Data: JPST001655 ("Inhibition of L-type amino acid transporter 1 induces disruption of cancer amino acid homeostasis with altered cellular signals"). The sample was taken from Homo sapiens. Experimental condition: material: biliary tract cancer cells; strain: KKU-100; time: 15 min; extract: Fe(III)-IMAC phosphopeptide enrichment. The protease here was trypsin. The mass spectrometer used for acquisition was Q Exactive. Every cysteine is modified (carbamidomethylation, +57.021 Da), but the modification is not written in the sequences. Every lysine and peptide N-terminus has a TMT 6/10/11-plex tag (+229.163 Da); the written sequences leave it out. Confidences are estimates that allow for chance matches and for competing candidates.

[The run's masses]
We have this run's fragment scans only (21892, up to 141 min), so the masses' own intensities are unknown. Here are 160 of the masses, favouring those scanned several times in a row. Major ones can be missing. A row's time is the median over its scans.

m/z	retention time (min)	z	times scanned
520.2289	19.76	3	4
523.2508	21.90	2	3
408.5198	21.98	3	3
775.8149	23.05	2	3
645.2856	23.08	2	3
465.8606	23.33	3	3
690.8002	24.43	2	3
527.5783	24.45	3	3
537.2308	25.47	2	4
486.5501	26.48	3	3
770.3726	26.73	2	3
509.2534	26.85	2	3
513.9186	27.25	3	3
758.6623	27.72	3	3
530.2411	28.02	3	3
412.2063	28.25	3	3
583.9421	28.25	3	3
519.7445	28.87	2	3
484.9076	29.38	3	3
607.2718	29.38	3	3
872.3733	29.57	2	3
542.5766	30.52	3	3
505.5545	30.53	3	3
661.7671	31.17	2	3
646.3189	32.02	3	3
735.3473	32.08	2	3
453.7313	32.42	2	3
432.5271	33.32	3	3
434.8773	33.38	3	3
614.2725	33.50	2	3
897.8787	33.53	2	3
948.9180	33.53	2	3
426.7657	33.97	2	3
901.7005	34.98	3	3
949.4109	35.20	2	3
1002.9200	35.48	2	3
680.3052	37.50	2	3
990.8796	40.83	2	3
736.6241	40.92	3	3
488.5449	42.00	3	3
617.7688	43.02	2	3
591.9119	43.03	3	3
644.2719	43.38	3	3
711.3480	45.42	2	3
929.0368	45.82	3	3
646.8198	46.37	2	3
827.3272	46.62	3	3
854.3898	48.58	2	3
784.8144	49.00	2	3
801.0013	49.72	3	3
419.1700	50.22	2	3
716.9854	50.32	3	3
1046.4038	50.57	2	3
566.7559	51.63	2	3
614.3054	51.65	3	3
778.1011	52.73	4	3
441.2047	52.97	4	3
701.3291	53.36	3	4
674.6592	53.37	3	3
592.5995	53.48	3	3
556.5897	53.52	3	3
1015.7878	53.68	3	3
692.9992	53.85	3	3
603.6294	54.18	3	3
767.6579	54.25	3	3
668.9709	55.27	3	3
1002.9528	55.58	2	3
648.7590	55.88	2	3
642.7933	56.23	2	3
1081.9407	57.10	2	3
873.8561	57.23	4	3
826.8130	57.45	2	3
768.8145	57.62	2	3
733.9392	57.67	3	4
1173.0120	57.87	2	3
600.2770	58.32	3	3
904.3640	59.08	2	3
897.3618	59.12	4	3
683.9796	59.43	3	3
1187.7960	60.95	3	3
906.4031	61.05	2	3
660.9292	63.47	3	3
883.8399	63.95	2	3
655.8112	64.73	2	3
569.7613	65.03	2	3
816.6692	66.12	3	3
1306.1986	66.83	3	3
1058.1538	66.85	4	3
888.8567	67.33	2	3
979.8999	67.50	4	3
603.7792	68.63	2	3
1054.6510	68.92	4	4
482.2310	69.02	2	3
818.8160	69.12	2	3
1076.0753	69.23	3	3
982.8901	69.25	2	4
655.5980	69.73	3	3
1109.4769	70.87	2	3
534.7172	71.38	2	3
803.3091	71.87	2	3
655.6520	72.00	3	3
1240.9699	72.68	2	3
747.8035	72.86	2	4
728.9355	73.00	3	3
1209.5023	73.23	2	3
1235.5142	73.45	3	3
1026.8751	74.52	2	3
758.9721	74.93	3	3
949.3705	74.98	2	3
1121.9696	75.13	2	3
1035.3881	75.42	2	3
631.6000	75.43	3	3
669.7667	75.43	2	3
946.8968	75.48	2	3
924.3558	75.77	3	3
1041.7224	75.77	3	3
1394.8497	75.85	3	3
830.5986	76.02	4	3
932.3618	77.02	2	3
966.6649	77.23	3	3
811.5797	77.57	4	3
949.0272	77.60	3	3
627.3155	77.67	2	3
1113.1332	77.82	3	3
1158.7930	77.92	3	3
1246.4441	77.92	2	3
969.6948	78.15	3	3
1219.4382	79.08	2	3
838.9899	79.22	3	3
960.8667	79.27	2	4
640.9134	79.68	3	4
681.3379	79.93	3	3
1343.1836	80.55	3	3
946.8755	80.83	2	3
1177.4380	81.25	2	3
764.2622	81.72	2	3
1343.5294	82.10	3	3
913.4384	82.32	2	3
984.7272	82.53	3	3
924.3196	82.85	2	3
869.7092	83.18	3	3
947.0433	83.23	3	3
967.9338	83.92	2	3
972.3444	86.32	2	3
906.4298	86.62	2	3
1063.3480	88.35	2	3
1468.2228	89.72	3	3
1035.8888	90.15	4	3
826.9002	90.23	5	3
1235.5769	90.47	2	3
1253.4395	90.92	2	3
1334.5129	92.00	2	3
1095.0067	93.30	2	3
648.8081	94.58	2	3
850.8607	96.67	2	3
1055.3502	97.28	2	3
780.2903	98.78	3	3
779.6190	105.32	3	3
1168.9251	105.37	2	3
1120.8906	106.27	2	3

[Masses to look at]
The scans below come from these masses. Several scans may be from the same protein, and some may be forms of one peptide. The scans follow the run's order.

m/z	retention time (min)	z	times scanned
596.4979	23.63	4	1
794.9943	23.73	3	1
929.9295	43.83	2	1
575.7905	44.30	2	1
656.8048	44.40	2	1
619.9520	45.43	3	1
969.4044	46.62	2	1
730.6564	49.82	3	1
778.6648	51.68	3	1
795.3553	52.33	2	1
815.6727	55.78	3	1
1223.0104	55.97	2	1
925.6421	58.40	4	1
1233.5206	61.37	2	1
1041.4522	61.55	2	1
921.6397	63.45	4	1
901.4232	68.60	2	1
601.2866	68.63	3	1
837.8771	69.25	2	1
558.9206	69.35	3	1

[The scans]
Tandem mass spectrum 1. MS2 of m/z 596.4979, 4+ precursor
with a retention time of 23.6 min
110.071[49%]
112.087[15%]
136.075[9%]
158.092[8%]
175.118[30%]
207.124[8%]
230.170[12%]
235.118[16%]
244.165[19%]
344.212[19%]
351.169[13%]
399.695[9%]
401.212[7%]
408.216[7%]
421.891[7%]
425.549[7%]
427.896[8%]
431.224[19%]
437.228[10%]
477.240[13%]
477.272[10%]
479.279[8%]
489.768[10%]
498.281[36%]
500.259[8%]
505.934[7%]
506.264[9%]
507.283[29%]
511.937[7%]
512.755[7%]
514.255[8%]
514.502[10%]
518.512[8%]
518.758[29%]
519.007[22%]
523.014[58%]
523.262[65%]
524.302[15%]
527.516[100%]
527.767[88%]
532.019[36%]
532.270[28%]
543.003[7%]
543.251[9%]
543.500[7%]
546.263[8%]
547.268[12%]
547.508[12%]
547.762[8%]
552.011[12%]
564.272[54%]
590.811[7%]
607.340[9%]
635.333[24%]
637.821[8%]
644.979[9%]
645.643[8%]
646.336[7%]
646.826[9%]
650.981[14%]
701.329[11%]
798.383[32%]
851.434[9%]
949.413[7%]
Fragment annotation: [(564.272, "y(5)"), (110.071, "imm H"), (798.383, "y(7)"), (175.118, "y(1)"), (635.333, "b(3)"), (344.212, "b(1)"), (112.087, "imm R-NH3"), (477.240, "y(4)"), (351.169, "y(6)++"), (230.170, "intact tag"), (701.329, "y(6)"), (399.695, "y(7)++"), (136.075, "imm Y"), (607.340, "a(3)"), (546.263, "y(5)-H2O"), (479.279, "a(2)"), (158.092, "y(1)-NH3")]
Sequence: NYQHS[+79.9663]RS[+79.9663]RS[+79.9663]PHSSQSR
Confidence: 95%
Source protein: Msx2-interacting protein (SPEN, Q96T58)

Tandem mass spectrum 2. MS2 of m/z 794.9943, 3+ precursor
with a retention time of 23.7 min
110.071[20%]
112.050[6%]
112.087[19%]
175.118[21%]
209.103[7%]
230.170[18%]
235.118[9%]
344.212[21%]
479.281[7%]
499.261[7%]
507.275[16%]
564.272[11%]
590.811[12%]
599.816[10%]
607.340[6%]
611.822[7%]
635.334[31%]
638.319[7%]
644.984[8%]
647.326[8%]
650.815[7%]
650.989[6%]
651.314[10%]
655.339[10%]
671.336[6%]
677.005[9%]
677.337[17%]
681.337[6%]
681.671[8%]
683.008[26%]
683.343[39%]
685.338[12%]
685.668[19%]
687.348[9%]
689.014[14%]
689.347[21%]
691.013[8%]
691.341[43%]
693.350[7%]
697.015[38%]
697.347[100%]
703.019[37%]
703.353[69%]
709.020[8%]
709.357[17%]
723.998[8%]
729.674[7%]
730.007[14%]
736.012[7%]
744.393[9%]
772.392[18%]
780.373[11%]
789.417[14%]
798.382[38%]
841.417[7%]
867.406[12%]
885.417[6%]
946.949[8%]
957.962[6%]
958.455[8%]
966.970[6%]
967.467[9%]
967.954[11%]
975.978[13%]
The same neutral mass as scan 1, in a different charge state and at about the same time. Recurring here: that scan's b(1), b(3), y(1), y(5) and y(7).
Fragment annotation: [(798.382, "y(7)"), (635.334, "b(3)"), (344.212, "b(1)"), (175.118, "y(1)"), (110.071, "imm H"), (112.087, "imm R-NH3"), (772.392, "b(4)"), (230.170, "intact tag"), (507.275, "b(2)"), (867.406, "y(8)-H3PO4"), (780.373, "y(7)-H2O"), (564.272, "y(5)"), (744.393, "a(4)"), (479.281, "a(2)"), (499.261, "b(6)-H3PO4++"), (841.417, "b(5)-H3PO4"), (607.340, "a(3)")]
Sequence: NYQHS[+79.9663]RS[+79.9663]RS[+79.9663]PHSSQSR
Confidence: 98%
Source protein: Msx2-interacting protein (SPEN, Q96T58)

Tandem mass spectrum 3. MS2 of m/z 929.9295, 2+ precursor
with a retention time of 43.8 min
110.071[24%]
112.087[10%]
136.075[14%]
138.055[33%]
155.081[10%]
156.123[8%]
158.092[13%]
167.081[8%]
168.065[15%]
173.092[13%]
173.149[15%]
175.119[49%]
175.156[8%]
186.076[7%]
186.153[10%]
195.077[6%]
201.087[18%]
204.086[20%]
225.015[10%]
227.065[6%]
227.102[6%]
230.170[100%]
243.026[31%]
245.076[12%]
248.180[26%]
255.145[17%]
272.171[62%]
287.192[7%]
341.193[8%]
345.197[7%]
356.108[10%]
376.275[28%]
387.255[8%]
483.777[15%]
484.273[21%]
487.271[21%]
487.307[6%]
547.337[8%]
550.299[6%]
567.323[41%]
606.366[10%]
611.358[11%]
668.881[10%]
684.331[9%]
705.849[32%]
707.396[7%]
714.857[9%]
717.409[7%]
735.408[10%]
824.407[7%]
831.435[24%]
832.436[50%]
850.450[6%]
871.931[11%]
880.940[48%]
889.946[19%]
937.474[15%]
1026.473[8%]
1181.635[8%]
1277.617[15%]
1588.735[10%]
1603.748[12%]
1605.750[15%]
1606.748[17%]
Fragment annotation: [(230.170, "intact tag"), (272.171, "y(2)"), (175.119, "y(1)"), (880.940, "precursor-H3PO4++"), (567.323, "y(5)"), (484.273, "b(3)-H3PO4"), (255.145, "y(2)-NH3"), (937.474, "y(9)"), (1277.617, "y(13)"), (158.092, "y(1)-NH3"), (112.087, "imm R-NH3"), (387.255, "a(2)"), (824.407, "b(7)-H3PO4"), (287.192, "b(1)"), (550.299, "y(5)-NH3")]
Sequence: GQS[+79.9663]PAGDGSPEPPTPR
Confidence: 90%
Source protein: Nucleolar protein 6 (NOL6, Q9H6R4)

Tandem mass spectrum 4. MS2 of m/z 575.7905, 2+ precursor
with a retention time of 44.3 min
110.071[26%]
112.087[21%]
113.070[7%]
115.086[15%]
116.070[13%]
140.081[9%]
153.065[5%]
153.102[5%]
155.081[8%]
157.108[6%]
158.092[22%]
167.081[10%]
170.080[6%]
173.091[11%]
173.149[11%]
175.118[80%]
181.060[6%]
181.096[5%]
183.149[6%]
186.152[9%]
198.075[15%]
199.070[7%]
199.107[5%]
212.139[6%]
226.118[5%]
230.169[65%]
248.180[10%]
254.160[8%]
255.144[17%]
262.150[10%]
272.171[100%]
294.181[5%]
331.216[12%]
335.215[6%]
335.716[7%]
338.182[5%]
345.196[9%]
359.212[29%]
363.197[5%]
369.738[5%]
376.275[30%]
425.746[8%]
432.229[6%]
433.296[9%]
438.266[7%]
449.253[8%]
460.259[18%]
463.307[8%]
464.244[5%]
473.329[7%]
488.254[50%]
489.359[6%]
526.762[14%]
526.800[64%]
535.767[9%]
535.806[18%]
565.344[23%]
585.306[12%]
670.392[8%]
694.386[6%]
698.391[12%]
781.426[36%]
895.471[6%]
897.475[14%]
Fragment annotation: [(272.171, "y(2)"), (175.118, "y(1)"), (230.169, "intact tag"), (526.800, "precursor-H3PO4++"), (488.254, "b(2)"), (781.426, "b(5)-H3PO4"), (359.212, "b(1)"), (565.344, "y(5)-H3PO4"), (158.092, "y(1)-NH3"), (112.087, "imm R-NH3"), (460.259, "a(2)"), (255.144, "y(2)-NH3"), (698.391, "b(4)"), (585.306, "b(3)"), (331.216, "a(1)"), (254.160, "y(2)-H2O"), (670.392, "a(4)"), (157.108, "y(1)-H2O"), (694.386, "y(6)-H3PO4")]
Sequence: EEPLT[+79.9663]PR
Confidence: 99%
Source protein: Phosphatidylinositol 3,4,5-trisphosphate 5-phosphatase 2 (INPPL1, O15357)

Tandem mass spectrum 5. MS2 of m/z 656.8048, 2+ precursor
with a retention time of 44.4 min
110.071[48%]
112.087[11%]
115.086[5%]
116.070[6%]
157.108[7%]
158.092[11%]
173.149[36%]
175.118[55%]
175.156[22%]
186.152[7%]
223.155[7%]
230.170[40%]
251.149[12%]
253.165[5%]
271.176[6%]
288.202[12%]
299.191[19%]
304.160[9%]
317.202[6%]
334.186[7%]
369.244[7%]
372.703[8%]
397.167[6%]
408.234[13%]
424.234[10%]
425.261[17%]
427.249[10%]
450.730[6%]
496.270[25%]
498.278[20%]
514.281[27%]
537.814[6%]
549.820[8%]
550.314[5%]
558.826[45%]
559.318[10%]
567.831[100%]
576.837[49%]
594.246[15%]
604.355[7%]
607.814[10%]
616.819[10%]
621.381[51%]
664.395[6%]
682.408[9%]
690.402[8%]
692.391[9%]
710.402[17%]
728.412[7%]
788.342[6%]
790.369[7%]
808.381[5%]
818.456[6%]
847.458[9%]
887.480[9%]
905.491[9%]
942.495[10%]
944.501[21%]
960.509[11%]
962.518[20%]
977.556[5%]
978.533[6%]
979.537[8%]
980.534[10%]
Fragment annotation: [(175.118, "y(1)"), (621.381, "y(5)"), (110.071, "imm H"), (230.170, "intact tag"), (425.261, "y(3)"), (594.246, "b(3)-H3PO4"), (408.234, "y(3)-NH3"), (288.202, "y(2)"), (112.087, "imm R-NH3"), (158.092, "y(1)-NH3"), (607.814, "precursor-H3PO4++"), (427.249, "b(2)-H3PO4"), (690.402, "y(6)-H3PO4"), (334.186, "internal PVH"), (790.369, "b(5)-H3PO4"), (157.108, "y(1)-H2O"), (604.355, "y(5)-NH3"), (397.167, "b(1)"), (818.456, "y(7)-H3PO4"), (271.176, "y(2)-NH3")]
Sequence: S[+79.9663]QS[+79.9663]PVHLR
Confidence: 99%
Source protein: Msx2-interacting protein (SPEN, Q96T58)

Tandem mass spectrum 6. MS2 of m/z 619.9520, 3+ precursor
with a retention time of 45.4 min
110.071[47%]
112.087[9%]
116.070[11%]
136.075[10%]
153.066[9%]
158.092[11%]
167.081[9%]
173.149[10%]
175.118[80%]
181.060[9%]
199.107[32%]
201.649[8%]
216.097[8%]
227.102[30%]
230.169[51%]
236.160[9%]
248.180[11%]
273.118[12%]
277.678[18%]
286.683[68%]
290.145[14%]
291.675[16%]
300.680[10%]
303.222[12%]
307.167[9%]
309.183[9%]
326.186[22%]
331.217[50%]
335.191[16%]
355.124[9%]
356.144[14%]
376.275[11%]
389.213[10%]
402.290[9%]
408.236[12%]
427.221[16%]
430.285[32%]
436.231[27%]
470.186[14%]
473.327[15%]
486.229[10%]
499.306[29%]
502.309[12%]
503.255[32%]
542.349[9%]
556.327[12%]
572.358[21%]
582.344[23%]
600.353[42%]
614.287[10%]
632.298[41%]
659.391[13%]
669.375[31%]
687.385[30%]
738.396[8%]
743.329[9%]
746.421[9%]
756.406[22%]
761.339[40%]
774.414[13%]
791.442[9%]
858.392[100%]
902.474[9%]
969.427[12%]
Fragment annotation: [(858.392, "y(7)"), (175.118, "y(1)"), (230.169, "intact tag"), (331.217, "b(1)"), (600.353, "b(4)-H3PO4"), (632.298, "y(5)"), (761.339, "y(6)"), (503.255, "y(4)"), (199.107, "internal PE-CO"), (430.285, "b(2)"), (227.102, "internal PE"), (687.385, "b(5)-H3PO4"), (499.306, "b(3)-H3PO4"), (290.145, "y(2)"), (470.186, "internal PEEN"), (356.144, "internal PEE"), (774.414, "b(6)-H3PO4"), (273.118, "y(2)-NH3"), (969.427, "y(8)-NH3"), (303.222, "a(1)"), (158.092, "y(1)-NH3"), (486.229, "y(4)-NH3"), (389.213, "y(3)"), (402.290, "a(2)"), (743.329, "y(6)-H2O"), (112.087, "imm R-NH3"), (902.474, "b(7)-H3PO4"), (216.097, "internal SQ")]
Sequence: TVS[+79.9663]TSSQPEENVDR
Confidence: 85%
Competing matches: TVST[+79.9663]SSQPEENVDR (10%)
Source protein: Tyrosine-protein kinase ABL2 (ABL2, P42684)

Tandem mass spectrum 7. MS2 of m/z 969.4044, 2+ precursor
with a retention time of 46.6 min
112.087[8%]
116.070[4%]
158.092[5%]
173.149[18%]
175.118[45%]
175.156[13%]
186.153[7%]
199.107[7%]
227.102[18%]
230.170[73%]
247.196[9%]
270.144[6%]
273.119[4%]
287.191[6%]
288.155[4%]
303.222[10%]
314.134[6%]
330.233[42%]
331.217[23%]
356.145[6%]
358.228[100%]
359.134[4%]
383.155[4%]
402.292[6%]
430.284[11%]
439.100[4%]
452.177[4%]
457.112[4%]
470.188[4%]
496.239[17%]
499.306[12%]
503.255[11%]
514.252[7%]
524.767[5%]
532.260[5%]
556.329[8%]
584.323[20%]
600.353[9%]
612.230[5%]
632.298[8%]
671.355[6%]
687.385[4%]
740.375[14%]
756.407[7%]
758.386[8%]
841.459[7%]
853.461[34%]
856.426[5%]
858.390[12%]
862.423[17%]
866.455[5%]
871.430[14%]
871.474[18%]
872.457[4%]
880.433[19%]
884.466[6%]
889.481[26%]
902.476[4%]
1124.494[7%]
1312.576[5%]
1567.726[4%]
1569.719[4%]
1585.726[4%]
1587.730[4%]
Relative to scan 6, the neutral mass is about 79.96 Da heavier. Recurring here: that scan's b(1), b(2), y(1), y(4), y(5) and y(7).
Fragment annotation: [(230.170, "intact tag"), (175.118, "y(1)"), (331.217, "b(1)"), (499.306, "b(3)-H3PO4"), (858.390, "y(7)"), (430.284, "b(2)"), (503.255, "y(4)"), (303.222, "a(1)"), (600.353, "b(4)-H3PO4"), (632.298, "y(5)"), (112.087, "imm R-NH3"), (402.292, "a(2)"), (356.145, "internal PEE"), (158.092, "y(1)-NH3"), (612.230, "y(10)-NH3++"), (273.119, "y(2)-NH3"), (687.385, "b(5)-H3PO4"), (470.188, "internal PEEN")]
Sequence: TVS[+79.9663]TSS[+79.9663]QPEENVDR
Confidence: 70%
Competing matches: TVST[+79.9663]SS[+79.9663]QPEENVDR (10%); TVS[+79.9663]TS[+79.9663]SQPEENVDR (5%); TVSTS[+79.9663]S[+79.9663]QPEENVDR (5%)
Source protein: Tyrosine-protein kinase ABL2 (ABL2, P42684)

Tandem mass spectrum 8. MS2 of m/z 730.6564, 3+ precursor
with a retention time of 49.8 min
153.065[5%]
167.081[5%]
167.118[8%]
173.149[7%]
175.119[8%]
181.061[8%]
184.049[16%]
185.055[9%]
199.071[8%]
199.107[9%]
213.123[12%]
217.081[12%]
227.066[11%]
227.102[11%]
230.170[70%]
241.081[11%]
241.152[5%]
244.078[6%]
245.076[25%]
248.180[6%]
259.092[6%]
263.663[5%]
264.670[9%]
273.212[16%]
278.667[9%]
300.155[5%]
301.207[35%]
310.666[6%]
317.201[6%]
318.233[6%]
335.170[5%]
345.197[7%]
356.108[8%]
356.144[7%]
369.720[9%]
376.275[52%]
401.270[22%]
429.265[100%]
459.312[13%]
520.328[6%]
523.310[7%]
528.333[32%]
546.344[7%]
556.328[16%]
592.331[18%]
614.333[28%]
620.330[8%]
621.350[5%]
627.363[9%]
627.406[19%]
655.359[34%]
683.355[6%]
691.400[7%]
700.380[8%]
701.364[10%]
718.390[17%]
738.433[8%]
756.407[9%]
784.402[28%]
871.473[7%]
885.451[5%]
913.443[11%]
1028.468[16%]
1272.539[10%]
Fragment annotation: [(429.265, "b(2)"), (230.170, "intact tag"), (376.275, "y(1)"), (301.207, "b(1)"), (655.359, "b(4)"), (784.402, "b(5)"), (401.270, "a(2)"), (592.331, "y(3)-H3PO4"), (273.212, "a(1)"), (1028.468, "b(7)"), (459.312, "y(2)-CH4SO"), (913.443, "b(6)"), (1272.539, "b(9)"), (627.363, "a(4)"), (756.407, "a(5)"), (523.310, "y(2)"), (691.400, "y(4)-H3PO4"), (356.144, "internal PEE"), (885.451, "a(6)")]
Sequence: AQPEEEDEDEVS[+79.9663]M[+15.9949]K
Confidence: 99%
Source protein: FK506-binding protein 15 (FKBP15, Q5T1M5)

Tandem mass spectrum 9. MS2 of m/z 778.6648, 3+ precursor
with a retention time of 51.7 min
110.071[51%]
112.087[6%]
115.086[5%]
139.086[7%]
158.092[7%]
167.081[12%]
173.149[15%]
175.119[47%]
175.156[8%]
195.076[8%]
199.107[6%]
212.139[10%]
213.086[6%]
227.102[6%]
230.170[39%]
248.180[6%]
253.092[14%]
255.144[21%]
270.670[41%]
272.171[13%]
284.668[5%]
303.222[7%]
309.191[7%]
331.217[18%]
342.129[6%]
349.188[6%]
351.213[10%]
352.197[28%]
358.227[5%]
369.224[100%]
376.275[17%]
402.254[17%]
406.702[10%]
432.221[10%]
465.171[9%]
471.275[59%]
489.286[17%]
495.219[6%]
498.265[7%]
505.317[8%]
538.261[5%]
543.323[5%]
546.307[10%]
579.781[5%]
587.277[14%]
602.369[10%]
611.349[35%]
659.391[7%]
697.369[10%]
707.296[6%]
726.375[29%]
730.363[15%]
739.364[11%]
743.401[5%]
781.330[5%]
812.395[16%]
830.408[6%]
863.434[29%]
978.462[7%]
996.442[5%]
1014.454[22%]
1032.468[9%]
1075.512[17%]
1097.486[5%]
Fragment annotation: [(369.224, "y(3)"), (471.275, "b(3)-H3PO4"), (110.071, "imm H"), (175.119, "y(1)"), (230.170, "intact tag"), (611.349, "y(5)"), (726.375, "y(6)"), (863.434, "y(7)"), (352.197, "y(3)-NH3"), (1014.454, "b(8)-H3PO4"), (255.144, "y(2)-NH3"), (331.217, "b(1)"), (402.254, "b(2)"), (1075.512, "y(9)"), (812.395, "b(6)-H3PO4"), (253.092, "internal DH"), (272.171, "y(2)"), (432.221, "y(7)++"), (351.213, "y(3)-H2O"), (697.369, "b(5)-H3PO4"), (465.171, "internal PDHD"), (158.092, "y(1)-NH3"), (978.462, "y(8)"), (498.265, "y(4)"), (303.222, "a(1)"), (342.129, "internal PED"), (112.087, "imm R-NH3"), (707.296, "internal PDHDLE"), (213.086, "internal PD"), (495.219, "internal HDLE"), (199.107, "internal PE-CO"), (227.102, "internal PE"), (538.261, "y(9)++")]
Sequence: TAS[+79.9663]PEDSDM[+15.9949]PDHDLEPPR
Confidence: 90%
Competing matches: TASPEDS[+79.9663]DM[+15.9949]PDHDLEPPR (5%)
Source protein: E3 ubiquitin-protein ligase UBR5 (UBR5, O95071)

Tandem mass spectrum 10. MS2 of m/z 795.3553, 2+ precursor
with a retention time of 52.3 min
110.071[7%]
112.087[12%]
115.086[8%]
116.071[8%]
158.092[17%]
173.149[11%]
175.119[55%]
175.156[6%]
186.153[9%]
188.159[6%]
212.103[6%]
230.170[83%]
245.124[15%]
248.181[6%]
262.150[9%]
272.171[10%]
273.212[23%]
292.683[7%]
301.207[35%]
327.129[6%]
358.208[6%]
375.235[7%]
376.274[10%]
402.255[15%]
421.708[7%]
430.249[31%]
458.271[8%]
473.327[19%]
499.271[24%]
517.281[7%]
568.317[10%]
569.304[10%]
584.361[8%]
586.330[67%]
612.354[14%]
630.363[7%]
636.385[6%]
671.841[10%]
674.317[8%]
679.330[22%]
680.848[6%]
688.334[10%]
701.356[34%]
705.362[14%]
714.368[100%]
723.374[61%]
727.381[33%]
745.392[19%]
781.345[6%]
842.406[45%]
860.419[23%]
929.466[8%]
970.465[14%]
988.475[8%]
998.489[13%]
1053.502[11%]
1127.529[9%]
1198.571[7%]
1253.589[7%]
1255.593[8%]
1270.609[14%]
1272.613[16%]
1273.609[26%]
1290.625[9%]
Fragment annotation: [(230.170, "intact tag"), (586.330, "y(5)-CH4SO"), (175.119, "y(1)"), (842.406, "b(6)-H3PO4"), (301.207, "b(1)"), (701.356, "y(6)-CH4SO"), (727.381, "b(5)-H3PO4"), (430.249, "b(2)"), (499.271, "b(3)-H3PO4"), (273.212, "a(1)"), (158.092, "y(1)-NH3"), (402.255, "a(2)"), (245.124, "y(2)-NH3"), (970.465, "b(7)-H3PO4"), (612.354, "b(4)-H3PO4"), (112.087, "imm R-NH3"), (262.150, "y(2)"), (929.466, "y(8)-CH4SO"), (458.271, "y(4)-CH4SO"), (375.235, "y(3)"), (358.208, "y(3)-NH3")]
Sequence: AES[+79.9663]LDDQM[+15.9949]LSR
Confidence: 98%
Source protein: FYVE, RhoGEF and PH domain-containing protein 6 (FGD6, Q6ZV73)

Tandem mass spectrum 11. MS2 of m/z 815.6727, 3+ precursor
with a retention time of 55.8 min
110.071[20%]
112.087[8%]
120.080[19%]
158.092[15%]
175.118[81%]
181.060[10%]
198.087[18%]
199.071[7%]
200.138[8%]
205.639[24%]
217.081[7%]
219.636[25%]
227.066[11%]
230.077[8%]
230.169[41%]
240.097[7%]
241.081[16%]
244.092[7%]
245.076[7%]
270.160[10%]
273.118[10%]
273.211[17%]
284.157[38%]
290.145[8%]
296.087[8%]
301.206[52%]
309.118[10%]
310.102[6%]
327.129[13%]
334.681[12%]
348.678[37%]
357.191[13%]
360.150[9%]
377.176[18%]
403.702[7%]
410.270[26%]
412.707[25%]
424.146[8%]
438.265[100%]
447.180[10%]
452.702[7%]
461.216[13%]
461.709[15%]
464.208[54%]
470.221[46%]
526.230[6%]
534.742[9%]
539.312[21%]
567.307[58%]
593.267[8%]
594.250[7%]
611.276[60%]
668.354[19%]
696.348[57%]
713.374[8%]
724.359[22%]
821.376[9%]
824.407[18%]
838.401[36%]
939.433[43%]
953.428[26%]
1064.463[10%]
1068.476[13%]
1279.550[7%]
Fragment annotation: [(438.265, "b(2)"), (175.118, "y(1)"), (611.276, "y(5)"), (567.307, "b(3)"), (696.348, "b(4)"), (464.208, "y(4)"), (301.206, "b(1)"), (470.221, "b(6)++"), (939.433, "b(6)"), (230.169, "intact tag"), (284.157, "b(3)++"), (348.678, "b(4)++"), (838.401, "y(7)"), (410.270, "a(2)"), (953.428, "y(8)"), (219.636, "b(2)++"), (412.707, "b(5)++"), (724.359, "y(6)"), (539.312, "a(3)"), (110.071, "imm H"), (668.354, "a(4)"), (120.080, "imm F"), (377.176, "y(3)"), (824.407, "b(5)"), (273.211, "a(1)"), (158.092, "y(1)-NH3"), (461.709, "b(6)-NH3++"), (461.216, "b(6)-H2O++"), (1068.476, "b(7)"), (227.066, "internal DE-H2O"), (447.180, "y(4)-NH3"), (1064.463, "y(9)-NH3"), (273.118, "y(2)-NH3"), (360.150, "y(3)-NH3"), (534.742, "b(7)++"), (821.376, "y(7)-NH3"), (112.087, "imm R-NH3"), (230.077, "internal DN"), (593.267, "y(5)-H2O"), (290.145, "y(2)"), (1279.550, "y(11)-H3PO4"), (245.076, "internal DE"), (244.092, "internal QD"), (594.250, "y(5)-NH3"), (217.081, "internal DE-CO"), (403.702, "b(5)-H2O++"), (526.230, "b(7)-NH3++")]
Sequence: AHEEQDEES[+79.9663]QDNLFSSDR
Confidence: 99%
Source protein: Kinesin-like protein KIF14 (KIF14, Q15058)

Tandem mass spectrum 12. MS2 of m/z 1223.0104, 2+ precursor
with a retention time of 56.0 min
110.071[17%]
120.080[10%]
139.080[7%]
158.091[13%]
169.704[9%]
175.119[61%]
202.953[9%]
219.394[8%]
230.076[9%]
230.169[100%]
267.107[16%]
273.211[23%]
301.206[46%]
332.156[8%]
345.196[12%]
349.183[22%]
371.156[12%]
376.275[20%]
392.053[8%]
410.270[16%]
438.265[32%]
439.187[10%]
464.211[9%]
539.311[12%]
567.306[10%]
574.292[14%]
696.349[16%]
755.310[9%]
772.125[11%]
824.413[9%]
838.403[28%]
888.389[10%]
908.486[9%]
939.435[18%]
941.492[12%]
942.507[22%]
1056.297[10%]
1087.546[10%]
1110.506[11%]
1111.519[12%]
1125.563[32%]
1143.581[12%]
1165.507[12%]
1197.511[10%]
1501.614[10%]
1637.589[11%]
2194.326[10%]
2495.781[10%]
The same neutral mass as scan 11, at another charge and at about the same time. Recurring here: scan 11's b(2), b(3), b(4), b(5), b(6), y(1), y(4) and y(7).
Fragment annotation: [(230.169, "intact tag"), (175.119, "y(1)"), (301.206, "b(1)"), (438.265, "b(2)"), (838.403, "y(7)"), (273.211, "a(1)"), (939.435, "b(6)"), (110.071, "imm H"), (267.107, "internal HE"), (696.349, "b(4)"), (410.270, "a(2)"), (158.091, "y(1)-NH3"), (539.311, "a(3)"), (120.080, "imm F"), (1197.511, "b(8)"), (567.306, "b(3)"), (755.310, "b(11)-H3PO4++"), (824.413, "b(5)"), (464.211, "y(4)"), (230.076, "internal DN")]
Sequence: AHEEQDEES[+79.9663]QDNLFSSDR
Confidence: 99%
Source protein: Kinesin-like protein KIF14 (KIF14, Q15058)

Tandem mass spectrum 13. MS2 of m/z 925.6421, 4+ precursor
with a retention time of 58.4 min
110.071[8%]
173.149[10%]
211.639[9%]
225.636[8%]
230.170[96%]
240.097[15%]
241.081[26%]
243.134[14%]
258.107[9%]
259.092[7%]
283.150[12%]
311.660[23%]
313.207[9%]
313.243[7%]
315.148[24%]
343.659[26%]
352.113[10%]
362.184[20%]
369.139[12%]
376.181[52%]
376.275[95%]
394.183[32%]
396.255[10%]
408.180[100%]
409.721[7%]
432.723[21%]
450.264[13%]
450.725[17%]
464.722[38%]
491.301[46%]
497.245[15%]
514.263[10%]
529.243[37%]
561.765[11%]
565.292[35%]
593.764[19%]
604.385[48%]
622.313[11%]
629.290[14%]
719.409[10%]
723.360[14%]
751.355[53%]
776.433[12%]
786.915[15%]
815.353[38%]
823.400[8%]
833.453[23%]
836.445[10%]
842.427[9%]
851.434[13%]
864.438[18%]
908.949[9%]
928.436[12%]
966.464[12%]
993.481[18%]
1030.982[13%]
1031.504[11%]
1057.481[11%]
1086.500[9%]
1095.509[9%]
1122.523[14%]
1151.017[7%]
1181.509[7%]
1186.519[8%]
Fragment annotation: [(408.180, "b(5)++"), (230.170, "intact tag"), (376.275, "y(1)"), (751.355, "b(5)-CH4SO"), (604.385, "y(3)"), (491.301, "y(2)"), (464.722, "b(6)++"), (815.353, "b(5)"), (529.243, "b(7)++"), (565.292, "b(3)-CH4SO"), (343.659, "b(4)++"), (241.081, "internal EE-H2O"), (315.148, "b(3)++"), (833.453, "y(6)"), (593.764, "b(8)++"), (864.438, "b(6)-CH4SO"), (993.481, "b(7)-CH4SO"), (240.097, "internal EQ-H2O"), (629.290, "b(3)"), (1122.523, "b(8)-CH4SO"), (243.134, "internal EL"), (450.264, "b(2)-CH4SO"), (776.433, "y(5)"), (928.436, "b(6)"), (1057.481, "b(7)"), (622.313, "b(4)-CH4SO"), (514.263, "b(2)"), (719.409, "y(4)"), (258.107, "internal EQ"), (110.071, "imm H"), (1186.519, "b(8)"), (259.092, "internal EE")]
Sequence: M[+15.9949]HDGELEEQEEDDEKS[+79.9663]DS[+79.9663]EGGDLDK
Confidence: 99%
Source protein: Midasin (MDN1, Q9NU22)

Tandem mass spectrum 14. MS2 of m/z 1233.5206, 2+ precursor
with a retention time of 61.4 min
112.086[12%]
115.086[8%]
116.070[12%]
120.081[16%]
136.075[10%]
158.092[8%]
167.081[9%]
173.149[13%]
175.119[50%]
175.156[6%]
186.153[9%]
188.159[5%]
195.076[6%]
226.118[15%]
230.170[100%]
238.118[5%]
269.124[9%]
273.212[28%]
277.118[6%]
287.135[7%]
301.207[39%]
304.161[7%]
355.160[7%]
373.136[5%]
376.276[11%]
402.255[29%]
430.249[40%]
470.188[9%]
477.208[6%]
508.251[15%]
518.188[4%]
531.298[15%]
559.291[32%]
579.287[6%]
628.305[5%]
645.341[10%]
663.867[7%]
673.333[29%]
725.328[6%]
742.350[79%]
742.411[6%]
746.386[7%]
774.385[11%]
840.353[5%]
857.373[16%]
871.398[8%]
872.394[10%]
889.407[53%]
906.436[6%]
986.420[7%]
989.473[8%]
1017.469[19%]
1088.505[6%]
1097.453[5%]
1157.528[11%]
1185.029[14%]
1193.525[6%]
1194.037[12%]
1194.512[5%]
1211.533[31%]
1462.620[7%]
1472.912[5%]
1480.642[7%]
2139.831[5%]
Fragment annotation: [(230.170, "intact tag"), (742.350, "y(6)"), (889.407, "b(6)"), (175.119, "y(1)"), (430.249, "b(2)"), (301.207, "b(1)"), (559.291, "b(3)"), (1211.533, "y(10)"), (402.255, "a(2)"), (673.333, "b(4)"), (273.212, "a(1)"), (1017.469, "b(7)"), (120.081, "imm F"), (857.373, "y(7)"), (226.118, "internal PQ"), (531.298, "a(3)"), (508.251, "y(4)"), (112.086, "imm R-NH3"), (1157.528, "b(9)-H3PO4"), (774.385, "b(5)"), (136.075, "imm Y"), (645.341, "a(4)"), (470.188, "internal PQED"), (871.398, "b(6)-H2O"), (989.473, "a(7)"), (158.092, "y(1)-NH3"), (304.161, "y(2)"), (287.135, "y(2)-NH3"), (986.420, "y(8)"), (355.160, "internal PQE"), (746.386, "a(5)"), (1193.525, "y(10)-H2O"), (579.287, "y(5)"), (1088.505, "b(8)"), (277.118, "internal FE"), (725.328, "y(6)-NH3"), (373.136, "internal EEN"), (840.353, "y(7)-NH3"), (1194.512, "y(10)-NH3"), (1097.453, "y(9)-NH3")]
Sequence: AEENTDQAS[+79.9663]PQEDYAGFER
Confidence: 99%
Source protein: Midasin (MDN1, Q9NU22)

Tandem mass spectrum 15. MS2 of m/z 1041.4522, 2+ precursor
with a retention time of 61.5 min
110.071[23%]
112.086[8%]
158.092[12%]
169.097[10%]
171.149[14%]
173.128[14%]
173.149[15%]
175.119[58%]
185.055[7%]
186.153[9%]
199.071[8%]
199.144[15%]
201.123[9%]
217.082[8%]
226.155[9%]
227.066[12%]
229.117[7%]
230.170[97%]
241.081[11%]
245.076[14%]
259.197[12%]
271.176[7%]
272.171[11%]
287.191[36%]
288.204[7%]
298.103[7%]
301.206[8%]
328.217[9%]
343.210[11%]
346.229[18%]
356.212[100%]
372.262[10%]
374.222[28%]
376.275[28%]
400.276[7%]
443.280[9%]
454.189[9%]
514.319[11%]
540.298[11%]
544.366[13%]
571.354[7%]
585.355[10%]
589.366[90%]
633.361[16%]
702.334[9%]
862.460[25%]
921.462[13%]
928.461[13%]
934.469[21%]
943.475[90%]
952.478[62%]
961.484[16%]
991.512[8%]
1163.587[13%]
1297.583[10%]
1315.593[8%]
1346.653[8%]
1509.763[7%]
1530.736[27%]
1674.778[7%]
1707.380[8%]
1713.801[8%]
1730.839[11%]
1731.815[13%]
Fragment annotation: [(356.212, "b(2)-H3PO4"), (230.170, "intact tag"), (589.366, "y(5)"), (175.119, "y(1)"), (287.191, "b(1)"), (1530.736, "y(16)-H3PO4"), (862.460, "y(8)"), (1163.587, "y(11)"), (259.197, "a(1)"), (158.092, "y(1)-NH3"), (540.298, "b(4)-H3PO4"), (454.189, "b(2)"), (991.512, "y(9)"), (112.086, "imm R-NH3"), (1346.653, "y(14)-H3PO4"), (271.176, "y(2)-NH3"), (571.354, "y(5)-H2O"), (288.204, "y(2)")]
Sequence: GS[+79.9663]PSGGS[+79.9663]TAEASDTLSIR
Confidence: 95%
Source protein: NHS-like protein 3 (NHSL3, Q9P206)

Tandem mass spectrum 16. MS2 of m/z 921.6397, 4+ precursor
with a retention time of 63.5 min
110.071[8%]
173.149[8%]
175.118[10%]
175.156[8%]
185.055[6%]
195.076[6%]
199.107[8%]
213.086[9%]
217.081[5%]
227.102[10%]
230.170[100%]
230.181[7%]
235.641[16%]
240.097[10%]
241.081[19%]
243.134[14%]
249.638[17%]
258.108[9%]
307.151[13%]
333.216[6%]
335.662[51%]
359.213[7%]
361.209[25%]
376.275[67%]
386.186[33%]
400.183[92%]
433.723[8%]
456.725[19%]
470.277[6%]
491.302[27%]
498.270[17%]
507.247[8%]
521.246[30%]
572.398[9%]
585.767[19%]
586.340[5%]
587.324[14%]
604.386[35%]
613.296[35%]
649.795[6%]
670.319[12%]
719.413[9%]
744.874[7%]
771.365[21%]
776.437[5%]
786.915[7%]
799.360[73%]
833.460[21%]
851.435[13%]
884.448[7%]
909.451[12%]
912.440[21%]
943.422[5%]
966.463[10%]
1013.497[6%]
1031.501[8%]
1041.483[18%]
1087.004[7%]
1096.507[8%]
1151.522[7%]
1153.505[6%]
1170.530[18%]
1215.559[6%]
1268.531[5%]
Against scan 13, this peptide measures about 16.01 Da lighter. Recurring here: scan 13's y(1), y(2), y(3), y(4), y(5) and y(6). Shifted by that mass, divided by the ion's charge: scan 13's b(3)++ to 307.151, b(4)++ to 335.662, b(5) to 799.360, b(5)++ to 400.183, b(6) to 912.440.
Fragment annotation: [(230.170, "intact tag"), (400.183, "b(5)++"), (799.360, "b(5)"), (376.275, "y(1)"), (335.662, "b(4)++"), (613.296, "b(3)"), (604.386, "y(3)"), (521.246, "b(7)++"), (491.302, "y(2)"), (361.209, "b(1)"), (771.365, "a(5)"), (833.460, "y(6)"), (912.440, "b(6)"), (456.725, "b(6)++"), (585.767, "b(8)++"), (1041.483, "b(7)"), (1170.530, "b(8)"), (249.638, "b(2)++"), (498.270, "b(2)"), (243.134, "internal EL"), (307.151, "b(3)++"), (670.319, "b(4)"), (240.097, "internal EQ-H2O"), (719.413, "y(4)"), (258.108, "internal EQ"), (110.071, "imm H"), (884.448, "a(6)"), (649.795, "b(9)++"), (1013.497, "a(7)"), (470.277, "a(2)"), (333.216, "a(1)"), (776.437, "y(5)")]
Sequence: MHDGELEEQEEDDEKS[+79.9663]DS[+79.9663]EGGDLDK
Confidence: 99%
Source protein: Midasin (MDN1, Q9NU22)

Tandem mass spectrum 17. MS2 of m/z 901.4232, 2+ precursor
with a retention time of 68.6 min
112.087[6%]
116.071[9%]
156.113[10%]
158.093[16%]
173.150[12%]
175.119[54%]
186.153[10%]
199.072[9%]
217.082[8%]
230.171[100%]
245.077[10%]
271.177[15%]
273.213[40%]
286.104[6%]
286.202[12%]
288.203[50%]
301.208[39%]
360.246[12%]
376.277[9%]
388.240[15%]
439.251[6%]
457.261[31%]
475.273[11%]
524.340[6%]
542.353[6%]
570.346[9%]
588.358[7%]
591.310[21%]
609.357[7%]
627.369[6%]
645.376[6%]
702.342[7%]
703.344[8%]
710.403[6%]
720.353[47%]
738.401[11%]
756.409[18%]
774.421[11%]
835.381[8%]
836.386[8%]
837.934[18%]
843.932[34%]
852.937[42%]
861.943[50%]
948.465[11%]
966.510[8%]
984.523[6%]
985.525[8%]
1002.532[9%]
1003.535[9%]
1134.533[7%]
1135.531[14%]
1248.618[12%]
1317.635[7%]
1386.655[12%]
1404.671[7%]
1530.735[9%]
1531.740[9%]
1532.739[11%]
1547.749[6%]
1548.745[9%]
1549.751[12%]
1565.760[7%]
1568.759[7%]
Fragment annotation: [(230.171, "intact tag"), (175.119, "y(1)"), (288.203, "y(2)"), (720.353, "y(6)"), (273.213, "a(1)"), (301.208, "b(1)"), (457.261, "b(3)-H3PO4"), (591.310, "y(5)"), (756.409, "b(6)-H3PO4"), (158.093, "y(1)-NH3"), (271.177, "y(2)-NH3"), (388.240, "b(2)"), (360.246, "a(2)"), (948.465, "y(8)"), (245.077, "internal DE"), (570.346, "b(4)-H3PO4"), (199.072, "internal ES-H2O"), (836.386, "y(7) isotope"), (835.381, "y(7)"), (217.082, "internal ES"), (1134.533, "y(10)"), (702.342, "y(6)-H2O"), (984.523, "b(8)-H3PO4"), (112.087, "imm R-NH3"), (627.369, "b(5)-H3PO4")]
Sequence: ASS[+79.9663]LGEIDESSELR
Confidence: 99%
Source protein: Serine/threonine-protein kinase N2 (PKN2, Q16513)

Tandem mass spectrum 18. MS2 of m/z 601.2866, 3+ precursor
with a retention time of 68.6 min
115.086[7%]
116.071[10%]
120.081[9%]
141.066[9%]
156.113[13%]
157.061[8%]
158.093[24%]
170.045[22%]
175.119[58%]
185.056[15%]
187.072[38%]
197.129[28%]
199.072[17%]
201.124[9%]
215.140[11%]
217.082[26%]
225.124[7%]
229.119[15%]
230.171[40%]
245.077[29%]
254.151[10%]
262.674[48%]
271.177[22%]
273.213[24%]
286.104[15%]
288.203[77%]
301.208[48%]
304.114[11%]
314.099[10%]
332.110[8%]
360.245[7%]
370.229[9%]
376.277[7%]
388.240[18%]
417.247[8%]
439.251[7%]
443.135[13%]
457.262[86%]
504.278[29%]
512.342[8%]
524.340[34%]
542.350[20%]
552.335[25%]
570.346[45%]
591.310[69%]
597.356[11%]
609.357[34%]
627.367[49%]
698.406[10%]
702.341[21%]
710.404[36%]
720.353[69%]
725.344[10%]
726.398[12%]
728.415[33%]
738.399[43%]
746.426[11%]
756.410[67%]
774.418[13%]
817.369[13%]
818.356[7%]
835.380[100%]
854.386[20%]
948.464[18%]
The same neutral mass as scan 17, at another charge and at about the same time. The peaks in common include that scan's b(1), b(2), y(1), y(2), y(5), y(6), y(7) and y(8).
Fragment annotation: [(835.380, "y(7)"), (457.262, "b(3)-H3PO4"), (288.203, "y(2)"), (591.310, "y(5)"), (720.353, "y(6)"), (756.410, "b(6)-H3PO4"), (175.119, "y(1)"), (627.367, "b(5)-H3PO4"), (301.208, "b(1)"), (570.346, "b(4)-H3PO4"), (230.171, "intact tag"), (187.072, "internal GE"), (504.278, "y(4)"), (245.077, "internal DE"), (217.082, "internal ES"), (273.213, "a(1)"), (158.093, "y(1)-NH3"), (271.177, "y(2)-NH3"), (702.341, "y(6)-H2O"), (854.386, "b(6)"), (948.464, "y(8)"), (388.240, "b(2)"), (199.072, "internal ES-H2O"), (229.119, "internal ID"), (286.104, "internal ESS-H2O"), (817.369, "y(7)-H2O"), (304.114, "internal ESS"), (725.344, "b(5)"), (314.099, "internal DES-H2O"), (370.229, "b(2)-H2O"), (201.124, "internal ID-CO"), (332.110, "internal DES"), (417.247, "y(3)"), (360.245, "a(2)"), (818.356, "y(7)-NH3")]
Sequence: ASS[+79.9663]LGEIDESSELR
Confidence: 98%
Source protein: Serine/threonine-protein kinase N2 (PKN2, Q16513)

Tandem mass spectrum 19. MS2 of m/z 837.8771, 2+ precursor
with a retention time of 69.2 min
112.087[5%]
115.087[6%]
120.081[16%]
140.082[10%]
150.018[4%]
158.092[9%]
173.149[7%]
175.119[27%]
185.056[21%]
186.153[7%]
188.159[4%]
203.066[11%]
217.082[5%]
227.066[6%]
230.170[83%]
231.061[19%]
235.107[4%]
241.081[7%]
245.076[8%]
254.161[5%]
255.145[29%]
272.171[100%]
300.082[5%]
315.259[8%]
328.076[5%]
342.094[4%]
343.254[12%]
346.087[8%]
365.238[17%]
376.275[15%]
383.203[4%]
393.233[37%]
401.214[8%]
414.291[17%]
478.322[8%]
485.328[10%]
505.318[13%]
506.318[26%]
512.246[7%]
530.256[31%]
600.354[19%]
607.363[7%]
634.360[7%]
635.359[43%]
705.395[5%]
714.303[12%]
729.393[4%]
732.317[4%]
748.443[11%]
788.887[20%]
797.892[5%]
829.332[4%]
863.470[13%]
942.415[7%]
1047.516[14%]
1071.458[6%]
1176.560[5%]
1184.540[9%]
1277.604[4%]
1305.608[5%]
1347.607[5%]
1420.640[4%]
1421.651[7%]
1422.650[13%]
Fragment annotation: [(272.171, "y(2)"), (230.170, "intact tag"), (635.359, "b(3)"), (393.233, "b(1)"), (530.256, "y(4)"), (255.145, "y(2)-NH3"), (175.119, "y(1)"), (506.318, "b(2)"), (788.887, "precursor-H3PO4++"), (365.238, "a(1)"), (1047.516, "b(7)-H3PO4"), (863.470, "b(5)"), (714.303, "y(6)-H3PO4"), (748.443, "b(4)"), (158.092, "y(1)-NH3"), (1184.540, "y(10)-H3PO4"), (401.214, "y(3)"), (478.322, "a(2)"), (245.076, "internal DE"), (942.415, "y(8)-H3PO4"), (607.363, "a(3)"), (512.246, "y(4)-H2O"), (1071.458, "y(9)-H3PO4"), (227.066, "internal DE-H2O"), (1305.608, "b(9)-H3PO4"), (112.087, "imm R-NH3"), (1176.560, "b(8)-H3PO4"), (254.161, "y(2)-H2O"), (217.082, "internal DE-CO"), (383.203, "y(3)-H2O"), (829.332, "y(7)-H3PO4")]
Sequence: YIEIDS[+79.9663]DEEPR
Confidence: 99%
Source protein: Protein SDA1 homolog (SDAD1, Q9NVU7)
Likely interfering peptide: LAADEDDDDDDEEDDDEDDDDDDFDDEEAEEK (5+, m/z 837.11): y(1) 376.275, b(2) 414.291, b(3) 485.328, y(2) 505.318, b(4) 600.354, y(3) 634.360, y(4) 705.395, b(5) 729.393

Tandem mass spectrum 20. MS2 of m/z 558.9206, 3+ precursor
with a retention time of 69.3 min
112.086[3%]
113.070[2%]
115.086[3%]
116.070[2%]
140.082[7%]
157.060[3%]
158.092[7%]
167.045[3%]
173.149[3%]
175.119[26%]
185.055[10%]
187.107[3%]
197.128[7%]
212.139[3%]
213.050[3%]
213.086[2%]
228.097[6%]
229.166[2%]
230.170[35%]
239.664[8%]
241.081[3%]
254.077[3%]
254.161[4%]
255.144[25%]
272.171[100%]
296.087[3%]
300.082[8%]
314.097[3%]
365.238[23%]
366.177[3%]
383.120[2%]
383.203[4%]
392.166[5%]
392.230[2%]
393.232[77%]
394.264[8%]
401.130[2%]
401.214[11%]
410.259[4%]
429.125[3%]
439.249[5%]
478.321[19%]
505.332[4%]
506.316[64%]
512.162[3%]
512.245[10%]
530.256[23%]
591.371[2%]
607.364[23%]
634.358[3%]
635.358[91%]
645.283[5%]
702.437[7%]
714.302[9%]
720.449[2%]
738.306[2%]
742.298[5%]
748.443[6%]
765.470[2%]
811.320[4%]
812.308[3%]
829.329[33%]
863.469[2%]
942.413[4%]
Same neutral mass as scan 19, at another charge and at about the same time. Recurring here: scan 19's b(2), b(3), b(4), b(5), y(1), y(2), y(3) and y(4).
Fragment annotation: [(272.171, "y(2)"), (635.358, "b(3)"), (393.232, "b(1)"), (506.316, "b(2)"), (230.170, "intact tag"), (829.329, "y(7)-H3PO4"), (175.119, "y(1)"), (255.144, "y(2)-NH3"), (530.256, "y(4)"), (607.364, "a(3)"), (365.238, "a(1)"), (478.321, "a(2)"), (401.214, "y(3)"), (512.245, "y(4)-H2O"), (714.302, "y(6)-H3PO4"), (158.092, "y(1)-NH3"), (748.443, "b(4)"), (645.283, "y(5)"), (254.161, "y(2)-H2O"), (383.203, "y(3)-H2O"), (942.413, "y(8)-H3PO4"), (112.086, "imm R-NH3"), (863.469, "b(5)"), (720.449, "a(4)")]
Sequence: YIEIDS[+79.9663]DEEPR
Confidence: 99%
Source protein: Protein SDA1 homolog (SDAD1, Q9NVU7)

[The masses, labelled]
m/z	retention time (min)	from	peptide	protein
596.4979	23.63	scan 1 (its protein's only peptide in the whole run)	NYQHS[+79.9663]RS[+79.9663]RS[+79.9663]PHSSQSR	SPEN (rests on one peptide)
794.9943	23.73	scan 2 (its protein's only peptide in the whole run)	NYQHS[+79.9663]RS[+79.9663]RS[+79.9663]PHSSQSR	SPEN (rests on one peptide)
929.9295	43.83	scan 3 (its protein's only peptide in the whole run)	GQS[+79.9663]PAGDGSPEPPTPR	NOL6 (rests on one peptide)
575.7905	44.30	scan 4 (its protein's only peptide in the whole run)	EEPLT[+79.9663]PR	INPPL1 (rests on one peptide)
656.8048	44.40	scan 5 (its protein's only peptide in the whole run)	S[+79.9663]QS[+79.9663]PVHLR	SPEN (rests on one peptide)
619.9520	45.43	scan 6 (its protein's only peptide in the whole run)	TVS[+79.9663]TSSQPEENVDR (site uncertain)	ABL2 (rests on one peptide)
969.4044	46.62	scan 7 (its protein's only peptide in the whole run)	TVS[+79.9663]TSS[+79.9663]QPEENVDR (site uncertain)	ABL2 (rests on one peptide)
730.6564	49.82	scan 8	AQPEEEDEDEVS[+79.9663]M[+15.9949]K	FKBP15
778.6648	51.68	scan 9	TAS[+79.9663]PEDSDM[+15.9949]PDHDLEPPR (site uncertain)	UBR5
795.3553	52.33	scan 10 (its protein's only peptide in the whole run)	AES[+79.9663]LDDQM[+15.9949]LSR	FGD6 (rests on one peptide)
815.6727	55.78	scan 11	AHEEQDEES[+79.9663]QDNLFSSDR	KIF14
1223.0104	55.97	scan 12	AHEEQDEES[+79.9663]QDNLFSSDR	KIF14
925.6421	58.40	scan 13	M[+15.9949]HDGELEEQEEDDEKS[+79.9663]DS[+79.9663]EGGDLDK	MDN1
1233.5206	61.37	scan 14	AEENTDQAS[+79.9663]PQEDYAGFER	MDN1
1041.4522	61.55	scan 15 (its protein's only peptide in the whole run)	GS[+79.9663]PSGGS[+79.9663]TAEASDTLSIR	NHSL3 (rests on one peptide)
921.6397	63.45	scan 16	MHDGELEEQEEDDEKS[+79.9663]DS[+79.9663]EGGDLDK	MDN1
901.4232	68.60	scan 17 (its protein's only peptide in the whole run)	ASS[+79.9663]LGEIDESSELR	PKN2 (rests on one peptide)
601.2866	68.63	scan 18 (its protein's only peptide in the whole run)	ASS[+79.9663]LGEIDESSELR	PKN2 (rests on one peptide)
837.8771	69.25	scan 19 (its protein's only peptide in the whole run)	YIEIDS[+79.9663]DEEPR	SDAD1 (rests on one peptide)
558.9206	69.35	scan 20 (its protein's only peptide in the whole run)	YIEIDS[+79.9663]DEEPR	SDAD1 (rests on one peptide)

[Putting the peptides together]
- Scans 1, 2 and 5: 2 peptides of Msx2-interacting protein (SPEN, Q96T58). These scans cover residues 236-251 and 725-732 of its 3664 residues.
- Scans 13, 14 and 16: 2 peptides of Midasin (MDN1, Q9NU22). These scans cover residues 4530-4548 and 4737-4761 of its 5596 residues.